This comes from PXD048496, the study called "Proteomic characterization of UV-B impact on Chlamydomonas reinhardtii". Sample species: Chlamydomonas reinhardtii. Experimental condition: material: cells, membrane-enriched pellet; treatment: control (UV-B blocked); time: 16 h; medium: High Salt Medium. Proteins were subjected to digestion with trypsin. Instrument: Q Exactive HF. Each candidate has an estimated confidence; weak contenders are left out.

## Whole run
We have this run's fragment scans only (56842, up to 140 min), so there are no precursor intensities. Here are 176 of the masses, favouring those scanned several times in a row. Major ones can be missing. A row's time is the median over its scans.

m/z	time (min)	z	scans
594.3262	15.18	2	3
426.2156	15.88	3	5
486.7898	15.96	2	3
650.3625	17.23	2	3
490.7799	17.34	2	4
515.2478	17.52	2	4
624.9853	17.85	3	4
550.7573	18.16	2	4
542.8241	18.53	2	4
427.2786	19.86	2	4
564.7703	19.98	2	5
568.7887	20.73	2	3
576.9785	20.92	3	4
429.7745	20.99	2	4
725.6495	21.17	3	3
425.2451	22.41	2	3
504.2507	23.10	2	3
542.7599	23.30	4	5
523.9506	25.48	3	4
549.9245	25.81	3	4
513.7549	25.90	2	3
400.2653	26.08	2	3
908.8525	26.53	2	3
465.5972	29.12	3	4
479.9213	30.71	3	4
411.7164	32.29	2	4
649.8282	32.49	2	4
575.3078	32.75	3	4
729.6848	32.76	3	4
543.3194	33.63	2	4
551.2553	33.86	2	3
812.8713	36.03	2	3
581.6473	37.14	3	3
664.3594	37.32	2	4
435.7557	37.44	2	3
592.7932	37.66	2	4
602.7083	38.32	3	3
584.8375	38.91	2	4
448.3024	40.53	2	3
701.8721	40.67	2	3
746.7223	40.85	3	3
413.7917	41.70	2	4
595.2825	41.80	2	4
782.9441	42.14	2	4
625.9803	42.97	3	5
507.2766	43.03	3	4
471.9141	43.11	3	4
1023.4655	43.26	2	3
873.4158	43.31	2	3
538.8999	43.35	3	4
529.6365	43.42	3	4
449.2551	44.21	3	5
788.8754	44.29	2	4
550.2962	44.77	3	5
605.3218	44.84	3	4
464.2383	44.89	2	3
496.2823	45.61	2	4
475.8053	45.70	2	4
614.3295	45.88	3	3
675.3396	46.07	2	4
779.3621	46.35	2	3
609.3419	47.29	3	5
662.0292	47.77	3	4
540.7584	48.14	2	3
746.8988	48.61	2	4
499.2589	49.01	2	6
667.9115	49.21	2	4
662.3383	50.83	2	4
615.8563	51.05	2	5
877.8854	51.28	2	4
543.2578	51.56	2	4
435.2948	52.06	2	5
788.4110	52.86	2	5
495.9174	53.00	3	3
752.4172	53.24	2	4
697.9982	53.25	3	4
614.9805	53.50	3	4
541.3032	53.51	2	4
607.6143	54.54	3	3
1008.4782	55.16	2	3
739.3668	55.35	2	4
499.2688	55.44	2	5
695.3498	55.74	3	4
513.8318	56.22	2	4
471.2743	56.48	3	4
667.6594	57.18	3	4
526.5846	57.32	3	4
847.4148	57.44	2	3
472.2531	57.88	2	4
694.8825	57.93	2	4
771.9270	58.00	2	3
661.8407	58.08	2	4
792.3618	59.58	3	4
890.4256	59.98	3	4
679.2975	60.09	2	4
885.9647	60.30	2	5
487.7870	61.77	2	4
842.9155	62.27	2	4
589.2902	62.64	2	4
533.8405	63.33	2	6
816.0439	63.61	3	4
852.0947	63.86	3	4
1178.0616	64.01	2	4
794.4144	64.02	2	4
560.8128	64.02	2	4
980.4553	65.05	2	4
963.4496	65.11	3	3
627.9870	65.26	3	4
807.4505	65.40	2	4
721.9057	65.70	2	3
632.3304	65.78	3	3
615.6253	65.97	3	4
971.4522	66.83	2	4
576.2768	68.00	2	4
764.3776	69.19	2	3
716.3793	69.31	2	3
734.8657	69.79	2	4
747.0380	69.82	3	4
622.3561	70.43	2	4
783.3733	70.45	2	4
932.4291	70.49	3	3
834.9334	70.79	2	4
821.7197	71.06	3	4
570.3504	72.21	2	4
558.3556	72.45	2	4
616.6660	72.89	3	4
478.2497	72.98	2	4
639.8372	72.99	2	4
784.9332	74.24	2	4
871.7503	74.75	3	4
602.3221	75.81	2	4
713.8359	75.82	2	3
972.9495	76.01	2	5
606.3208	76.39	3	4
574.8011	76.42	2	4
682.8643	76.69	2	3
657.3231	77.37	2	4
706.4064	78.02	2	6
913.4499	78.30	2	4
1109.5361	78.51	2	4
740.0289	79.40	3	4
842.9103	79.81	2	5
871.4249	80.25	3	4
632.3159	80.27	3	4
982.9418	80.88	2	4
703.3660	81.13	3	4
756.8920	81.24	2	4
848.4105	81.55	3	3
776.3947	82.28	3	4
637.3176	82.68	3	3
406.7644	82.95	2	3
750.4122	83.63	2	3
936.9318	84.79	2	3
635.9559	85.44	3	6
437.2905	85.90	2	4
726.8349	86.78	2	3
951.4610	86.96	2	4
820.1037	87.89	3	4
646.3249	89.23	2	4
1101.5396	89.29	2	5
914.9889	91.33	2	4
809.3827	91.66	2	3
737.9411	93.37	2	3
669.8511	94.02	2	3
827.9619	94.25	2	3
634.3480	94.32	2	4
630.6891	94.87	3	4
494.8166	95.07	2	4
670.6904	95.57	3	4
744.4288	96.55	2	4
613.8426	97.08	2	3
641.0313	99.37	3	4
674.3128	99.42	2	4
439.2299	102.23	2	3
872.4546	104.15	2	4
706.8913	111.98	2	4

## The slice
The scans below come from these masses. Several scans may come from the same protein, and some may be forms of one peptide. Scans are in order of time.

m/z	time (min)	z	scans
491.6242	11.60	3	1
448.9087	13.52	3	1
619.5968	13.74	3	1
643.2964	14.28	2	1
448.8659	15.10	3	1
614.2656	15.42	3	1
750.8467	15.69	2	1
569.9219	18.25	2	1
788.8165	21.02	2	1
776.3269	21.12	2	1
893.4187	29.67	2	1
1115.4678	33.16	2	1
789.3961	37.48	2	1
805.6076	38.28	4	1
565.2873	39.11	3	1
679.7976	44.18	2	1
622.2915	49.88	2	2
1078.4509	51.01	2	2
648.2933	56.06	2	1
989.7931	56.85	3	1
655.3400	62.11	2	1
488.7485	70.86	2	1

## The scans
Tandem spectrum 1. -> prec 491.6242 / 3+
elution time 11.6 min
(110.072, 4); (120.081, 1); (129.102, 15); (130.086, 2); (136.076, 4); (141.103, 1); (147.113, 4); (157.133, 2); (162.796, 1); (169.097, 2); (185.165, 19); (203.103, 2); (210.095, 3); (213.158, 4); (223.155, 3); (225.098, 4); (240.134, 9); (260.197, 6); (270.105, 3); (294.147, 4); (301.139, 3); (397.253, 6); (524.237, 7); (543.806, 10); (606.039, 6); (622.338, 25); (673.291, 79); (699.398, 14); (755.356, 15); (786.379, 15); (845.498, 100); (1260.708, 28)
Peptide call: LVGTEKPHTLHIK (prob. 90%)
Matched peaks: 845.498 [y7], 1260.708 [y11], 622.338 [y11-NH3++], 185.165 [a2], 129.102 [y1-H2O], 699.398 [internal PHTLHI], 397.253 [y3], 260.197 [y2], 110.072 [immonium H], 147.113 [y1], 213.158 [b2], 130.086 [y1-NH3]

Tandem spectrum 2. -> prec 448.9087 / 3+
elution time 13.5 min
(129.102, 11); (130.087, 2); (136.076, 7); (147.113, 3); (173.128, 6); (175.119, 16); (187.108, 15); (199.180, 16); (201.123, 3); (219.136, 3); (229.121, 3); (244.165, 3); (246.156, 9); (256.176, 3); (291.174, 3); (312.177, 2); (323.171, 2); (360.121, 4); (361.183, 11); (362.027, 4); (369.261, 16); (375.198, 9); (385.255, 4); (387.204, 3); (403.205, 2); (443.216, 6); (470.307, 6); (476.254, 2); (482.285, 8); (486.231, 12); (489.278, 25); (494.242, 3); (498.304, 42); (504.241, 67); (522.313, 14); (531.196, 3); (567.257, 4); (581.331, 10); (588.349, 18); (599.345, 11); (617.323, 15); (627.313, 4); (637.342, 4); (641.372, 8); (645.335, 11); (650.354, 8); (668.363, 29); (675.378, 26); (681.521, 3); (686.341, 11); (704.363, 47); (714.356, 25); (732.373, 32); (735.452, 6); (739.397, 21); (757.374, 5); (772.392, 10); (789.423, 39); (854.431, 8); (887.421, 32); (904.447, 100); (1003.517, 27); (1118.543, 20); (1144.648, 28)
Peptide call: IIDVDNSVKADR (prob. 99%)
Matched peaks: 904.447 [y8], 789.423 [y7], 887.421 [y8-NH3], 1003.517 [y9], 675.378 [y6], 489.278 [y4], 1118.543 [y10], 588.349 [y5], 199.180 [a2], 175.119 [y1], 361.183 [y3], 772.392 [y7-NH3], 443.216 [internal IDVD], 757.374 [b7]

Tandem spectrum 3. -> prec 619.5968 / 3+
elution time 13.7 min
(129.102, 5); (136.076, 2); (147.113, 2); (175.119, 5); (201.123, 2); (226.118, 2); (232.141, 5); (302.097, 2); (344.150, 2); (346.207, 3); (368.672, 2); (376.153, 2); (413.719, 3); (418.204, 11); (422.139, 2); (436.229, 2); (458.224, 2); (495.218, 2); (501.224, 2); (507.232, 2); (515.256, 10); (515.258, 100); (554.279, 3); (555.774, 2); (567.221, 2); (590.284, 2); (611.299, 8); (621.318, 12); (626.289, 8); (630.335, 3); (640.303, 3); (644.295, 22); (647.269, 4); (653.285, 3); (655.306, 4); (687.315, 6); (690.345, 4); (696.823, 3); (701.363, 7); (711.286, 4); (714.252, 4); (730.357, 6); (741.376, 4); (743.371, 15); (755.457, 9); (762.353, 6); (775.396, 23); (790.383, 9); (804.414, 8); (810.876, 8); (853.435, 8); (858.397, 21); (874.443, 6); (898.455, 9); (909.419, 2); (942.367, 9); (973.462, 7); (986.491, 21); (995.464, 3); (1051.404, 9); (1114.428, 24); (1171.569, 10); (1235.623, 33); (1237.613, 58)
Peptide call: GDVEM(ox)YC(cam)KDVEPGEGR (prob. 99%)
Matched peaks: 515.258 [y5], 1114.428 [b9], 644.295 [y6], 858.397 [y8], 986.491 [y9], 743.371 [y7], 418.204 [y4], 626.289 [y6-H2O], 232.141 [y2], 175.119 [y1], 711.286 [b12-H2O++], 647.269 [b6-CH4SO], 567.221 [internal YC(cam)KD], 136.076 [immonium Y], 376.153 [internal VEM(ox)]

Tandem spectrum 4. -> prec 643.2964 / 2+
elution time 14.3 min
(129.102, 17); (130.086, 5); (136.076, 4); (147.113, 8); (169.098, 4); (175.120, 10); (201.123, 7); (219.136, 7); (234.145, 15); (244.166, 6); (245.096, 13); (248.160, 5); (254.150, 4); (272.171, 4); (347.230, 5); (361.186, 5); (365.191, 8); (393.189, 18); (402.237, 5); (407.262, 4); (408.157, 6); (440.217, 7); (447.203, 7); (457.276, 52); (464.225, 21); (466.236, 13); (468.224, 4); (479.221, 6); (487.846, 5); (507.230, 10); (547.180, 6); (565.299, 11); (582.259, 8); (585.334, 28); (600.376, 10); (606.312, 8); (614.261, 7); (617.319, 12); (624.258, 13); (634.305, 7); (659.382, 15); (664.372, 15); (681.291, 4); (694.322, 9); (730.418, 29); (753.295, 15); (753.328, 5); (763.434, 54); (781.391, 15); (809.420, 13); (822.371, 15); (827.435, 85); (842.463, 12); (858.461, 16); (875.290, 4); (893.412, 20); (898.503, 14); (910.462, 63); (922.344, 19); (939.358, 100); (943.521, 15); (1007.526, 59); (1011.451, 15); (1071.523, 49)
Peptide call: (fo)-LNHAC(cam)EADISK (prob. 85%)
Matched peaks: 939.358 [b8], 464.225 [b4], 893.412 [y8], 922.344 [b8-NH3], 393.189 [b3], 129.102 [y1-H2O], 753.295 [b6], 822.371 [y7], 234.145 [y2], 624.258 [b5], 507.230 [y9-NH3++], 365.191 [a3], 147.113 [y1], 447.203 [y8++], 130.086 [y1-NH3], 347.230 [y3]

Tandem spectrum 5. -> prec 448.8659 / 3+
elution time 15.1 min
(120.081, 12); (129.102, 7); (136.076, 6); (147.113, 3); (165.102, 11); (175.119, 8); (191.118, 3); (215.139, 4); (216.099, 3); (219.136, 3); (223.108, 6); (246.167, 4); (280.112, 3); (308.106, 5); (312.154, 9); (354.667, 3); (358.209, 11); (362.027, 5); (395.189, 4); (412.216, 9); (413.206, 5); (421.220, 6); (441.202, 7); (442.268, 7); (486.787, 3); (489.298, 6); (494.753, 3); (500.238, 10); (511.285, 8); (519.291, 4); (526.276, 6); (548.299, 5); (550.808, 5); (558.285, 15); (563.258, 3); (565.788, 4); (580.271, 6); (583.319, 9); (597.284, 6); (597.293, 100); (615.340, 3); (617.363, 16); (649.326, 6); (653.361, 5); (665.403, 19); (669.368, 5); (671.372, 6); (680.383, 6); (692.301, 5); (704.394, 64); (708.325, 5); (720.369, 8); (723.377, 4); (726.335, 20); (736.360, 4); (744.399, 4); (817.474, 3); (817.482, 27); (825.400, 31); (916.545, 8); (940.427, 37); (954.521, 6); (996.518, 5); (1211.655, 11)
Peptide call: FC(cam)PDVEPGHMR (prob. 99%)
Matched peaks: 597.293 [y5], 940.427 [y8], 825.400 [y7], 726.335 [y6], 120.081 [immonium F], 500.238 [y4], 312.154 [internal PDV], 175.119 [y1], 580.271 [y5-NH3], 708.325 [y6-H2O], 413.206 [y7++], 308.106 [b2], 280.112 [a2], 354.667 [y6-H2O++]

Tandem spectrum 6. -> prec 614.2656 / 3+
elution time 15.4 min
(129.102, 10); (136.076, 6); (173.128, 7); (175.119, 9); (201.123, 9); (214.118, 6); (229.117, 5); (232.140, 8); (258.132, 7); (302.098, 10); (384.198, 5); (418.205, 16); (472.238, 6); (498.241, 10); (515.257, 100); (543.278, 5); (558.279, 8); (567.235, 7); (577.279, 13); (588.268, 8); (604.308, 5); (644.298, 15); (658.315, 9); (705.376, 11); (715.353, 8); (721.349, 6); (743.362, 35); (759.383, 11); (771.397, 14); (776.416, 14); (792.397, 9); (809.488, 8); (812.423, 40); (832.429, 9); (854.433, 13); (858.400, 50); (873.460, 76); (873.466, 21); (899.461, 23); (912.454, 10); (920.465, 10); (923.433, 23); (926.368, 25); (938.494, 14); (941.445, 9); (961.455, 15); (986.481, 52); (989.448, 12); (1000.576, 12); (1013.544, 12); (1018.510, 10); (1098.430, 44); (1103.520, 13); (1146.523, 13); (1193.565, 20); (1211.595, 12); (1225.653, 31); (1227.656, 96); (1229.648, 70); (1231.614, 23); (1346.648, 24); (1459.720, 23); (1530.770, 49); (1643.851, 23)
Compared with scan 3, the neutral mass is about 15.99 Da lighter. The peaks in common include scan 3's y1, y2, y4, y5, y6, y7, y8 and y9. Moved by the same mass: scan 3's b9 to 1098.430.
Peptide call: GDVEMYC(cam)KDVEPGEGR (prob. 99%)
Matched peaks: 515.257 [y5], 986.481 [y9], 858.400 [y8], 1098.430 [b9], 743.362 [y7], 418.205 [y4], 644.298 [y6], 1146.523 [y10], 175.119 [y1], 232.140 [y2], 258.132 [y5++], 136.076 [immonium Y], 472.238 [internal KDVE]

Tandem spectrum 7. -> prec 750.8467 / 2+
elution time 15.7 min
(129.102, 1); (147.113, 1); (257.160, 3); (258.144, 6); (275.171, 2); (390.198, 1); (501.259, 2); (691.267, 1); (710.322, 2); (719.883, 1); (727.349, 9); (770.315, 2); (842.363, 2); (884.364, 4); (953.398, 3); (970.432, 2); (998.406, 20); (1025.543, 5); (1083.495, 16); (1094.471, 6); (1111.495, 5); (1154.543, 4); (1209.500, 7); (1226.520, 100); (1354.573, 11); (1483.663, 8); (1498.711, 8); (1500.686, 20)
Peptide call: C(pyrocam)LQDNRNNLDQK (prob. 70%)
Matched peaks: 1226.520 [b10], 998.406 [b8], 1500.686 [precursor], 1083.495 [a9], 1354.573 [b11], 1209.500 [b10-NH3], 1094.471 [b9-NH3], 258.144 [y2-NH3], 1111.495 [b9], 884.364 [b7], 257.160 [y2-H2O], 275.171 [y2], 501.259 [y8++], 770.315 [b6], 129.102 [y1-H2O], 390.198 [y3], 147.113 [y1]

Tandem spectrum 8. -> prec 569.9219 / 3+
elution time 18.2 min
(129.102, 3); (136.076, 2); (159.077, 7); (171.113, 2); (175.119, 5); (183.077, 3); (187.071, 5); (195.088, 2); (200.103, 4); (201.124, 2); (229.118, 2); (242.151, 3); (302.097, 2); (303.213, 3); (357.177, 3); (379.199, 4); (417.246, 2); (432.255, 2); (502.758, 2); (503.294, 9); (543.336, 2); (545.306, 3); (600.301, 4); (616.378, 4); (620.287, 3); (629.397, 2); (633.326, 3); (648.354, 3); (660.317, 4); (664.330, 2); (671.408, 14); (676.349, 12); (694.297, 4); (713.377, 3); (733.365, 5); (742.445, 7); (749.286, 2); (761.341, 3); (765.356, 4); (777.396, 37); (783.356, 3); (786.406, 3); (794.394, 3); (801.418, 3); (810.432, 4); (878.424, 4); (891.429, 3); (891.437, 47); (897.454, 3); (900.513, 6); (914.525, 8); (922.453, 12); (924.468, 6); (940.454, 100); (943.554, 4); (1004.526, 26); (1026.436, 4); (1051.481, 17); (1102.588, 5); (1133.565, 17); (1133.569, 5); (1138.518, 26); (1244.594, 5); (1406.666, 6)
Peptide call: DADSGEEIDC(cam)LAEKR (prob. 99%)
Matched peaks: 891.437 [y7], 1004.526 [y8], 1133.565 [y9], 503.294 [y4], 159.077 [a2], 1406.666 [y12], 187.071 [b2], 175.119 [y1], 1244.594 [y10-H2O], 616.378 [y5], 660.317 [y11++], 761.341 [y13++], 303.213 [y2], 302.097 [b3], 502.758 [y8++], 432.255 [y3]

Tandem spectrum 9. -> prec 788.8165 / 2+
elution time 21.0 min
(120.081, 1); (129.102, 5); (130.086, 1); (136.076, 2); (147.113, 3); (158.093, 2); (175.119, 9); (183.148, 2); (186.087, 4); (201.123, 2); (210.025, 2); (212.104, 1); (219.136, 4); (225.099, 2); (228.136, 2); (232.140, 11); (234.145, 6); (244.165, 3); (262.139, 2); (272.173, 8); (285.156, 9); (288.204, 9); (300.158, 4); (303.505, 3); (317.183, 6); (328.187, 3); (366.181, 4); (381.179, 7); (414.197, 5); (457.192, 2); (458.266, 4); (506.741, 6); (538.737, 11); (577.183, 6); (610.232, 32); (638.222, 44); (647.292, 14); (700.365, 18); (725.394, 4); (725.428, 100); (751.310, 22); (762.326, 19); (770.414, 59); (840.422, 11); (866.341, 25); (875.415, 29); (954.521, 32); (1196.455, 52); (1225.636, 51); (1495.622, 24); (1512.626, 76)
Peptide call: C(pyrocam)LEDHIDNTDM(ox)SK (prob. 70%)
Matched peaks: 1196.455 [b10], 638.222 [b5], 610.232 [a5], 875.415 [y8-CH4SO], 866.341 [b7], 751.310 [b6], 762.326 [y7-CH4SO], 538.737 [y9++], 381.179 [y3], 317.183 [y3-CH4SO], 506.741 [y9-CH4SO++], 234.145 [y2], 129.102 [y1-H2O], 147.113 [y1], 130.086 [y1-NH3]

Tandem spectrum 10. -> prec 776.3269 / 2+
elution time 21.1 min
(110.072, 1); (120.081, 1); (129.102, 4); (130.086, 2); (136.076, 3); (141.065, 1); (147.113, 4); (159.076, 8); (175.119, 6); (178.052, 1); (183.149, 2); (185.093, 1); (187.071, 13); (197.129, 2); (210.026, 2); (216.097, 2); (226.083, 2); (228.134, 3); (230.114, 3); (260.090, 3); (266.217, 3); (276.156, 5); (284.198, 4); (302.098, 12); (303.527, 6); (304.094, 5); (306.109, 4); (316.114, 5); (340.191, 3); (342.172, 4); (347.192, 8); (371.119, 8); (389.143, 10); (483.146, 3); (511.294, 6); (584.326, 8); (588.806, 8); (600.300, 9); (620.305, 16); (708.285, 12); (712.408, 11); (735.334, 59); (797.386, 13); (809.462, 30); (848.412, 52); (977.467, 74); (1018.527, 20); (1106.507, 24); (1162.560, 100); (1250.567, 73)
Compared with scan 8, this peptide measures about 156.10 Da lighter. Shared peaks include scan 8's b2 and b3. Moved by the same mass: that scan's y2 to 147.113 (y1 here), y3 to 276.156 (y2 here), y4 to 347.192 (y3 here), y7 to 735.334 (y6 here), y8 to 848.412 (y7 here).
Peptide call: DADSGEEIDC(cam)LAEK (prob. 99%)
Matched peaks: 977.467 [y8], 1250.567 [y11], 735.334 [y6], 848.412 [y7], 1106.507 [y9], 620.305 [y5], 187.071 [b2], 302.098 [b3], 347.192 [y3], 159.076 [a2], 371.119 [b4-H2O], 276.156 [y2], 316.114 [internal GEE], 147.113 [y1], 129.102 [y1-H2O], 260.090 [internal DSG], 130.086 [y1-NH3]

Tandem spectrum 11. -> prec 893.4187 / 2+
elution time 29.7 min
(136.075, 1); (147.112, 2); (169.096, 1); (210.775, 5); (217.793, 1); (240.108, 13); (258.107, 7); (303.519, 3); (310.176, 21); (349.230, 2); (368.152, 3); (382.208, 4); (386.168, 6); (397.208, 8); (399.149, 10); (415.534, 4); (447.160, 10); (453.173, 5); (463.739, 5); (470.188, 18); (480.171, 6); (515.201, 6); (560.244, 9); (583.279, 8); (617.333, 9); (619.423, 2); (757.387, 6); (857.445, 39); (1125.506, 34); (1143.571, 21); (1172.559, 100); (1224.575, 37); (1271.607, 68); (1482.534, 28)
Peptide call: (fo)-TQQEVAEDYRLDYK (prob. 85%)
Matched peaks: 1172.559 [y9], 1271.607 [y10], 857.445 [y6], 310.176 [y2], 258.107 [b2], 515.201 [b4], 386.168 [b3], 368.152 [b3-H2O], 147.112 [y1], 136.075 [immonium Y]

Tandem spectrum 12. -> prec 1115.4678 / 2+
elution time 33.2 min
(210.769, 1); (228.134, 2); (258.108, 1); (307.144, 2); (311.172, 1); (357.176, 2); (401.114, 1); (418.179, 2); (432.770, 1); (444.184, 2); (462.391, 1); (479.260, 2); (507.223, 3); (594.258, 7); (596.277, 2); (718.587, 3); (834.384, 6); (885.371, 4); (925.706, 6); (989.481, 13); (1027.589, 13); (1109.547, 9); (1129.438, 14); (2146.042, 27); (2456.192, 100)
Peptide call: VQEC(cam)LEDNIDESGFSAEC(cam)K (prob. 90%)
Matched peaks: 1129.438 [y10], 594.258 [y5], 885.371 [y8], 507.223 [y4], 307.144 [y2], 418.179 [y3-H2O], 228.134 [b2], 357.176 [b3]

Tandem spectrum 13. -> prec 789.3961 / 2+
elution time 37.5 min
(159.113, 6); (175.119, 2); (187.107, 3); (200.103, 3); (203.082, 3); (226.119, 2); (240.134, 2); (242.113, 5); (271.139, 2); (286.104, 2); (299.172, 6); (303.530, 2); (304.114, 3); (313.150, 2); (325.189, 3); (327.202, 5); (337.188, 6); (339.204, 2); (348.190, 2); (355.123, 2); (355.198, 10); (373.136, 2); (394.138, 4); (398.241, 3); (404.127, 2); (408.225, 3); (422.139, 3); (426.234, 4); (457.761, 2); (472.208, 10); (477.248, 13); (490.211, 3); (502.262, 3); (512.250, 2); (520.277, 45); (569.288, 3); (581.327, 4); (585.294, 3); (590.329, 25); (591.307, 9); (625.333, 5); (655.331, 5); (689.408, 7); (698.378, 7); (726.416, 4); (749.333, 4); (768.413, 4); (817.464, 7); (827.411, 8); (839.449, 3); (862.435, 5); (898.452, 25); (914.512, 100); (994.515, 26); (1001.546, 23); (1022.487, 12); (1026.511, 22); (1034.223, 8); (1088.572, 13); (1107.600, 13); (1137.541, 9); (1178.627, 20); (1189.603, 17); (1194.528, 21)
Peptide call: SVSDTSSPGAVLGC(cam)LK (prob. 99%)
Matched peaks: 914.512 [y9], 590.329 [y5], 1001.546 [y10], 1189.603 [y12], 1088.572 [y11], 477.248 [y4], 472.208 [b5-H2O], 689.408 [y6], 817.464 [y8], 159.113 [a2], 242.113 [internal SPG], 304.114 [internal SDT], 187.107 [b2], 325.189 [internal PGAV], 490.211 [b5], 457.761 [y9++], 286.104 [internal SDT-H2O], 226.119 [internal PGA], 313.150 [internal SPGA]

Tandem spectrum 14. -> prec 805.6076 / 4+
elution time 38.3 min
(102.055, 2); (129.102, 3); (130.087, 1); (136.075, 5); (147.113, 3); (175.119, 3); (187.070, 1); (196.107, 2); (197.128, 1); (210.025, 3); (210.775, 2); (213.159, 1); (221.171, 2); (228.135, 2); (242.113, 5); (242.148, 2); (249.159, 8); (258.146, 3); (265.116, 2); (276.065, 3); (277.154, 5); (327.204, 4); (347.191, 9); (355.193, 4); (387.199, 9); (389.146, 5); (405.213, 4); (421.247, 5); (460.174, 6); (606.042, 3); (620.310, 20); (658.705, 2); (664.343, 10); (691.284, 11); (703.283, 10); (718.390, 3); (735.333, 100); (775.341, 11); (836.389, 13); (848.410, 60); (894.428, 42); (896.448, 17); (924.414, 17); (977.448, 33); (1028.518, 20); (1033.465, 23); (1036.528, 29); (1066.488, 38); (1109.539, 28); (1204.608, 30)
Against scan 10, this peptide measures about 1667.76 Da heavier. The peaks in common include that scan's y1, y3, y5, y6, y7 and y8.
Peptide call: LYTAC(cam)KDDVSNLC(cam)KDADSGEEIDC(cam)LAEK (prob. 90%)
Matched peaks: 735.333 [y6], 848.410 [y7], 1066.488 [b9], 977.448 [y8], 620.310 [y5], 924.414 [y24+++], 347.191 [y3], 249.159 [a2], 277.154 [b2], 389.146 [internal IDC(cam)], 136.075 [immonium Y], 147.113 [y1], 258.146 [y2-H2O], 129.102 [y1-H2O], 276.065 [internal DC(cam)], 265.116 [internal YT], 228.135 [internal NL], 102.055 [immonium E], 187.070 [internal DA], 130.087 [y1-NH3]

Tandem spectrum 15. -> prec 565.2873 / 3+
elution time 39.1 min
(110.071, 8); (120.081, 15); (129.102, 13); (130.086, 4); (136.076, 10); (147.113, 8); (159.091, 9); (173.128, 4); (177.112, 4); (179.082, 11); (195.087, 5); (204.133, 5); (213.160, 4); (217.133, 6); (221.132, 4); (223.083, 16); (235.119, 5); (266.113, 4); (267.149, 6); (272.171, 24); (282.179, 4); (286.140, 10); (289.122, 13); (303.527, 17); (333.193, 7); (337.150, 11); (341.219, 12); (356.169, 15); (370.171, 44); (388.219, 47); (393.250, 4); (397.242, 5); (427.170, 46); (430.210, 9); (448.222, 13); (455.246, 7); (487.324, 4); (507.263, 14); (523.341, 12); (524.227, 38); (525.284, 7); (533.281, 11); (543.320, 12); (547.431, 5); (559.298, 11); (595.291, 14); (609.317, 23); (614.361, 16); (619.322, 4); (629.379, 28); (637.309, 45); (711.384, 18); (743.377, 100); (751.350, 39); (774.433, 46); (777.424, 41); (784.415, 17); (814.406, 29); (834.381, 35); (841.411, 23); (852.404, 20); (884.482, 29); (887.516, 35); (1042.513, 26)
Peptide call: (fo)-GHFGPINTVAFHPSGK (prob. 85%)
Matched peaks: 743.377 [y7], 388.219 [y4], 427.170 [b4], 637.309 [b6], 751.350 [b7], 524.227 [b5], 834.381 [b8-H2O], 609.317 [a6], 852.404 [b8], 223.083 [b2], 120.081 [immonium F], 356.169 [internal AFH], 507.263 [y5-H2O], 129.102 [y1-H2O], 110.071 [immonium H], 147.113 [y1], 525.284 [y5], 204.133 [y2], 195.087 [a2], 130.086 [y1-NH3]

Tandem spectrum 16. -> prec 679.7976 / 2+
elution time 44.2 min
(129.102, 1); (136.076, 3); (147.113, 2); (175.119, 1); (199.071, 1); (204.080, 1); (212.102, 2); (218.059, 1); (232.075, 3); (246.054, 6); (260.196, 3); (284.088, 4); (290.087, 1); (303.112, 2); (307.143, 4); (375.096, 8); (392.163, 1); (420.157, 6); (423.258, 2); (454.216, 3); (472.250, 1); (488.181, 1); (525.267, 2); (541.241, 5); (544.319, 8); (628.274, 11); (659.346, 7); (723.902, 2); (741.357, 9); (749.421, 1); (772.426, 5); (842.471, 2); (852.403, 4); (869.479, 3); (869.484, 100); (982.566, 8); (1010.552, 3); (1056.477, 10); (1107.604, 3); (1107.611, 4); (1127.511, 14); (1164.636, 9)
Peptide call: AC(cam)AWEISSFC(cam)K (prob. 99%)
Matched peaks: 1127.511 [y9], 628.274 [y5], 1056.477 [y8], 741.357 [y6], 541.241 [y4], 307.143 [y2], 454.216 [y3], 232.075 [b2], 303.112 [b3], 147.113 [y1], 204.080 [a2], 129.102 [y1-H2O]

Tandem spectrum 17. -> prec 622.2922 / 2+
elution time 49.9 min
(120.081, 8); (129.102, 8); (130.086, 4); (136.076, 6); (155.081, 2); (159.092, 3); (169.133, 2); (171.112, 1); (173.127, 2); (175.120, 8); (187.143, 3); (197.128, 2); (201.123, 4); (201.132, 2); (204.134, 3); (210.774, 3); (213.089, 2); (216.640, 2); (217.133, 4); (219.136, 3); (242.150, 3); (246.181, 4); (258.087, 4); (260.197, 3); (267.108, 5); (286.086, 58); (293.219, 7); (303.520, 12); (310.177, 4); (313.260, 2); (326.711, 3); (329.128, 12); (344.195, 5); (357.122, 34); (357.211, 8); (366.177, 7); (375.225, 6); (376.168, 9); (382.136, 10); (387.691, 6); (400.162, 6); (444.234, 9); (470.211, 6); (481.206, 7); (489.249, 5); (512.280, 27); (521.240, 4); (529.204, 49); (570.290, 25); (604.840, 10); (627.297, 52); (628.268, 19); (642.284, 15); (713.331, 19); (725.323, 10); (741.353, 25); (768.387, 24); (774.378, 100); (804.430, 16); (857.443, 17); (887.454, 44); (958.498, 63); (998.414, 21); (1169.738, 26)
Peptide call: C(pyrocam)AAALFDHEVK (prob. 70%)
Matched peaks: 774.378 [y6], 958.498 [y8], 286.086 [b3], 529.204 [internal FDHE], 887.454 [y7], 357.122 [b4], 512.280 [y4], 998.414 [b9], 329.128 [a4], 382.136 [internal DHE], 444.234 [y7++], 357.211 [y3-H2O], 129.102 [y1-H2O], 120.081 [immonium F], 366.177 [internal HEV], 481.206 [internal DHEV], 375.225 [y3], 400.162 [internal FDH], 470.211 [b5], 387.691 [y6++], 267.108 [internal HE], 246.181 [y2], 258.087 [a3], 130.086 [y1-NH3]

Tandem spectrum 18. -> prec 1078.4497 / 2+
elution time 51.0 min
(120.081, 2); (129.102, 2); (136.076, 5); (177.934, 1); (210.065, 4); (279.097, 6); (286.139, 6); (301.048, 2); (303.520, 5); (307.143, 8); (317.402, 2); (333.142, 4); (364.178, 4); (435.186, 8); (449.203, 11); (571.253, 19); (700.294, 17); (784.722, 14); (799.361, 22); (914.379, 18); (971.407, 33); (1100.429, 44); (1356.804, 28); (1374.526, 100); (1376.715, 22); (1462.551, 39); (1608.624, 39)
Peptide call: YDIGVFSNC(cam)EGDVETYC(cam)K (prob. 99%)
Matched peaks: 1374.526 [y11], 1608.624 [y13], 971.407 [y8], 799.361 [y6], 571.253 [y4], 700.294 [y5], 449.203 [b4], 307.143 [y2], 286.139 [internal DIG], 279.097 [b2], 136.076 [immonium Y], 129.102 [y1-H2O], 120.081 [immonium F]

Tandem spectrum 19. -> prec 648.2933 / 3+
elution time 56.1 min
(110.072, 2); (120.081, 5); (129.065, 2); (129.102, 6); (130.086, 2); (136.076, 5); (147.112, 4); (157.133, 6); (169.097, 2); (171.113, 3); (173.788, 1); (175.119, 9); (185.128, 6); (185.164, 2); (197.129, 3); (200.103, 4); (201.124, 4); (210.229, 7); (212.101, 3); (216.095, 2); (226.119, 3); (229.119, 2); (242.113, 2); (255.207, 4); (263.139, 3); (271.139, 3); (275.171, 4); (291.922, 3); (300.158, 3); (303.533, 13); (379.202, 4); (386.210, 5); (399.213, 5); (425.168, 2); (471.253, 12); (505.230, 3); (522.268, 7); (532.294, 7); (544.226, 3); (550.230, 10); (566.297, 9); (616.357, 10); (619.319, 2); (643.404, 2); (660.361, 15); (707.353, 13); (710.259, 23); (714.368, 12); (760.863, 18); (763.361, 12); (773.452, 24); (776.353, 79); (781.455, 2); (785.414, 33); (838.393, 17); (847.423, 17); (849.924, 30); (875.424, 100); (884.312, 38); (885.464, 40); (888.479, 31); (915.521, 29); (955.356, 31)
Peptide call: DIRFDEVLASSC(cam)MEDR (prob. 99%)
Matched peaks: 875.424 [b7], 776.353 [b6], 884.312 [y7], 955.356 [y8], 710.259 [y5], 550.230 [y4], 175.119 [y1], 532.294 [b4], 157.133 [internal LA-CO], 185.128 [internal LA], 120.081 [immonium F], 201.124 [a2], 229.119 [b2]

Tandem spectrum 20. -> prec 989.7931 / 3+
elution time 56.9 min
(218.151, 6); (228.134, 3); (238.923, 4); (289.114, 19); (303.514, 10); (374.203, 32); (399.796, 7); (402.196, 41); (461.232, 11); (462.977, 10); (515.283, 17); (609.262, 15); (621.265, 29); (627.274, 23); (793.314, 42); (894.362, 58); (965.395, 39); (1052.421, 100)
Peptide call: SSNIIPSAGQADLYGGIGDVSATGDC(cam)AGDAK (prob. 90%)
Matched peaks: 1052.421 [y11], 894.362 [y9], 793.314 [y8], 402.196 [b4], 965.395 [y10], 374.203 [a4], 621.265 [y6], 289.114 [b3], 515.283 [b5], 461.232 [y5], 218.151 [y2], 228.134 [internal NI]

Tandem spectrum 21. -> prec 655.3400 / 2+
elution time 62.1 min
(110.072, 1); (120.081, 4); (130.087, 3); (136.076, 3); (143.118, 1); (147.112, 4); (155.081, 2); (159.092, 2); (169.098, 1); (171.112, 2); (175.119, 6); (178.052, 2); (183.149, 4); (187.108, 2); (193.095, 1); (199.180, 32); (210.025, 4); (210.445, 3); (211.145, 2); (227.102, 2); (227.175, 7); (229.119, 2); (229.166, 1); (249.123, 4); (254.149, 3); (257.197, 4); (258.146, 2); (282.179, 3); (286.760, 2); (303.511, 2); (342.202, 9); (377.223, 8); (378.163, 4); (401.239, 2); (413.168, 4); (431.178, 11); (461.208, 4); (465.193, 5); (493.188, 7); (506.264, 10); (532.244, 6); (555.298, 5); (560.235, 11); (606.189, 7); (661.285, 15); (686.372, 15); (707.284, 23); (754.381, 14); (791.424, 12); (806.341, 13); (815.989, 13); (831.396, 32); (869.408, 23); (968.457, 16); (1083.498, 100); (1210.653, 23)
Peptide call: LIDVDTFEVMK (prob. 99%)
Matched peaks: 1083.498 [y9], 199.180 [a2], 869.408 [y7], 754.381 [y6], 431.178 [internal DVDT], 506.264 [y4], 342.202 [b3], 377.223 [y3], 227.175 [b2], 120.081 [immonium F], 378.163 [internal TFE], 249.123 [internal TF], 147.112 [y1], 130.087 [y1-NH3], 229.119 [internal ID]

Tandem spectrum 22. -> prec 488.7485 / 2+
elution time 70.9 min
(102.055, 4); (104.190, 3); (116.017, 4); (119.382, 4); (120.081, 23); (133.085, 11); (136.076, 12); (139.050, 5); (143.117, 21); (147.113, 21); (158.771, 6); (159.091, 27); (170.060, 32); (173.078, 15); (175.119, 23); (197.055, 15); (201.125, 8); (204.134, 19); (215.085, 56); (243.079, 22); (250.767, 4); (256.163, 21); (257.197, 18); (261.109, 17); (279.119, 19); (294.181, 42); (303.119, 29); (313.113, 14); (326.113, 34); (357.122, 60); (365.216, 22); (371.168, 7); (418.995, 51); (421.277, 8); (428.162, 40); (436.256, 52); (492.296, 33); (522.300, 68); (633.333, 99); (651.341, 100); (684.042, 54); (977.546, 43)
Peptide call: C(pyrocam)VNALAAFK (prob. 75%)
Matched peaks: 357.122 [b3], 215.085 [a2], 436.256 [y4], 294.181 [y2], 428.162 [b4], 120.081 [immonium F], 243.079 [b2], 365.216 [y3], 147.113 [y1], 256.163 [internal ALA], 116.017 [a1]

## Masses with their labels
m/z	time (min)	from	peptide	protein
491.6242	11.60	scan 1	LVGTEKPHTLHIK	Golgi apparatus protein 1 (A8JFZ2)
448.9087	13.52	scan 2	IIDVDNSVKADR	Translocon Sec61/SecY plug domain-containing protein (A8IEL6)
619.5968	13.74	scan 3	GDVEM(ox)YC(cam)KDVEPGEGR	Golgi apparatus protein 1 (A8JFZ2)
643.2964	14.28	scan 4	(fo)-LNHAC(cam)EADISK	Golgi apparatus protein 1 (A8JFZ2)
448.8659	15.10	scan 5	FC(cam)PDVEPGHMR	Golgi apparatus protein 1 (A8JFZ2)
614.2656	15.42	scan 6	GDVEMYC(cam)KDVEPGEGR	Golgi apparatus protein 1 (A8JFZ2)
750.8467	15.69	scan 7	C(pyrocam)LQDNRNNLDQK (uncertain)	Golgi apparatus protein 1 (A8JFZ2), if the peptide is right
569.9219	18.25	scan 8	DADSGEEIDC(cam)LAEKR	Golgi apparatus protein 1 (A8JFZ2)
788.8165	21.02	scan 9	C(pyrocam)LEDHIDNTDM(ox)SK (uncertain)	Golgi apparatus protein 1 (A8JFZ2), if the peptide is right
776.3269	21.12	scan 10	DADSGEEIDC(cam)LAEK	Golgi apparatus protein 1 (A8JFZ2)
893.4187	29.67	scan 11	(fo)-TQQEVAEDYRLDYK	Golgi apparatus protein 1 (A8JFZ2)
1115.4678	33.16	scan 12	VQEC(cam)LEDNIDESGFSAEC(cam)K	Golgi apparatus protein 1 (A8JFZ2)
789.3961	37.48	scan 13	SVSDTSSPGAVLGC(cam)LK	Golgi apparatus protein 1 (A8JFZ2)
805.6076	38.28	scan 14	LYTAC(cam)KDDVSNLC(cam)KDADSGEEIDC(cam)LAEK	Golgi apparatus protein 1 (A8JFZ2)
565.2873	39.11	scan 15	(fo)-GHFGPINTVAFHPSGK	Eukaryotic translation initiation factor 3 subunit I (A8IWL4)
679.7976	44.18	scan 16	AC(cam)AWEISSFC(cam)K	Golgi apparatus protein 1 (A8JFZ2)
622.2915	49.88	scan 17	C(pyrocam)AAALFDHEVK (uncertain)	Golgi apparatus protein 1 (A8JFZ2), if the peptide is right
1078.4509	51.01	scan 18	YDIGVFSNC(cam)EGDVETYC(cam)K	Golgi apparatus protein 1 (A8JFZ2)
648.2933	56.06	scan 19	DIRFDEVLASSC(cam)MEDR	Golgi apparatus protein 1 (A8JFZ2)
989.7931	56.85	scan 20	SSNIIPSAGQADLYGGIGDVSATGDC(cam)AGDAK	Golgi apparatus protein 1 (A8JFZ2)
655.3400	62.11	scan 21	LIDVDTFEVMK	Eukaryotic translation initiation factor 3 subunit I (A8IWL4)
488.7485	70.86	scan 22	C(pyrocam)VNALAAFK (uncertain)	Golgi apparatus protein 1 (A8JFZ2), if the peptide is right

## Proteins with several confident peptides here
- Scans 1, 3, 4, 5, 6, 8, 10, 11, 12, 13, 14, 16, 18, 19 and 20: 14 peptides of Golgi apparatus protein 1 (CHLRE_01g005050v5, A8JFZ2). These scans cover residues 35-65, 138-153, 170-212, 251-280, 359-374, 427-437, 484-494, 555-570, 663-680 and 854-866 of its 870 residues. Scans 7, 9, 17 and 22 may belong here too.
- Scans 15 and 21: 2 peptides of Eukaryotic translation initiation factor 3 subunit I (CHLRE_03g194400v5, A8IWL4). These scans cover residues 214-224 and 283-298 of its 324 residues.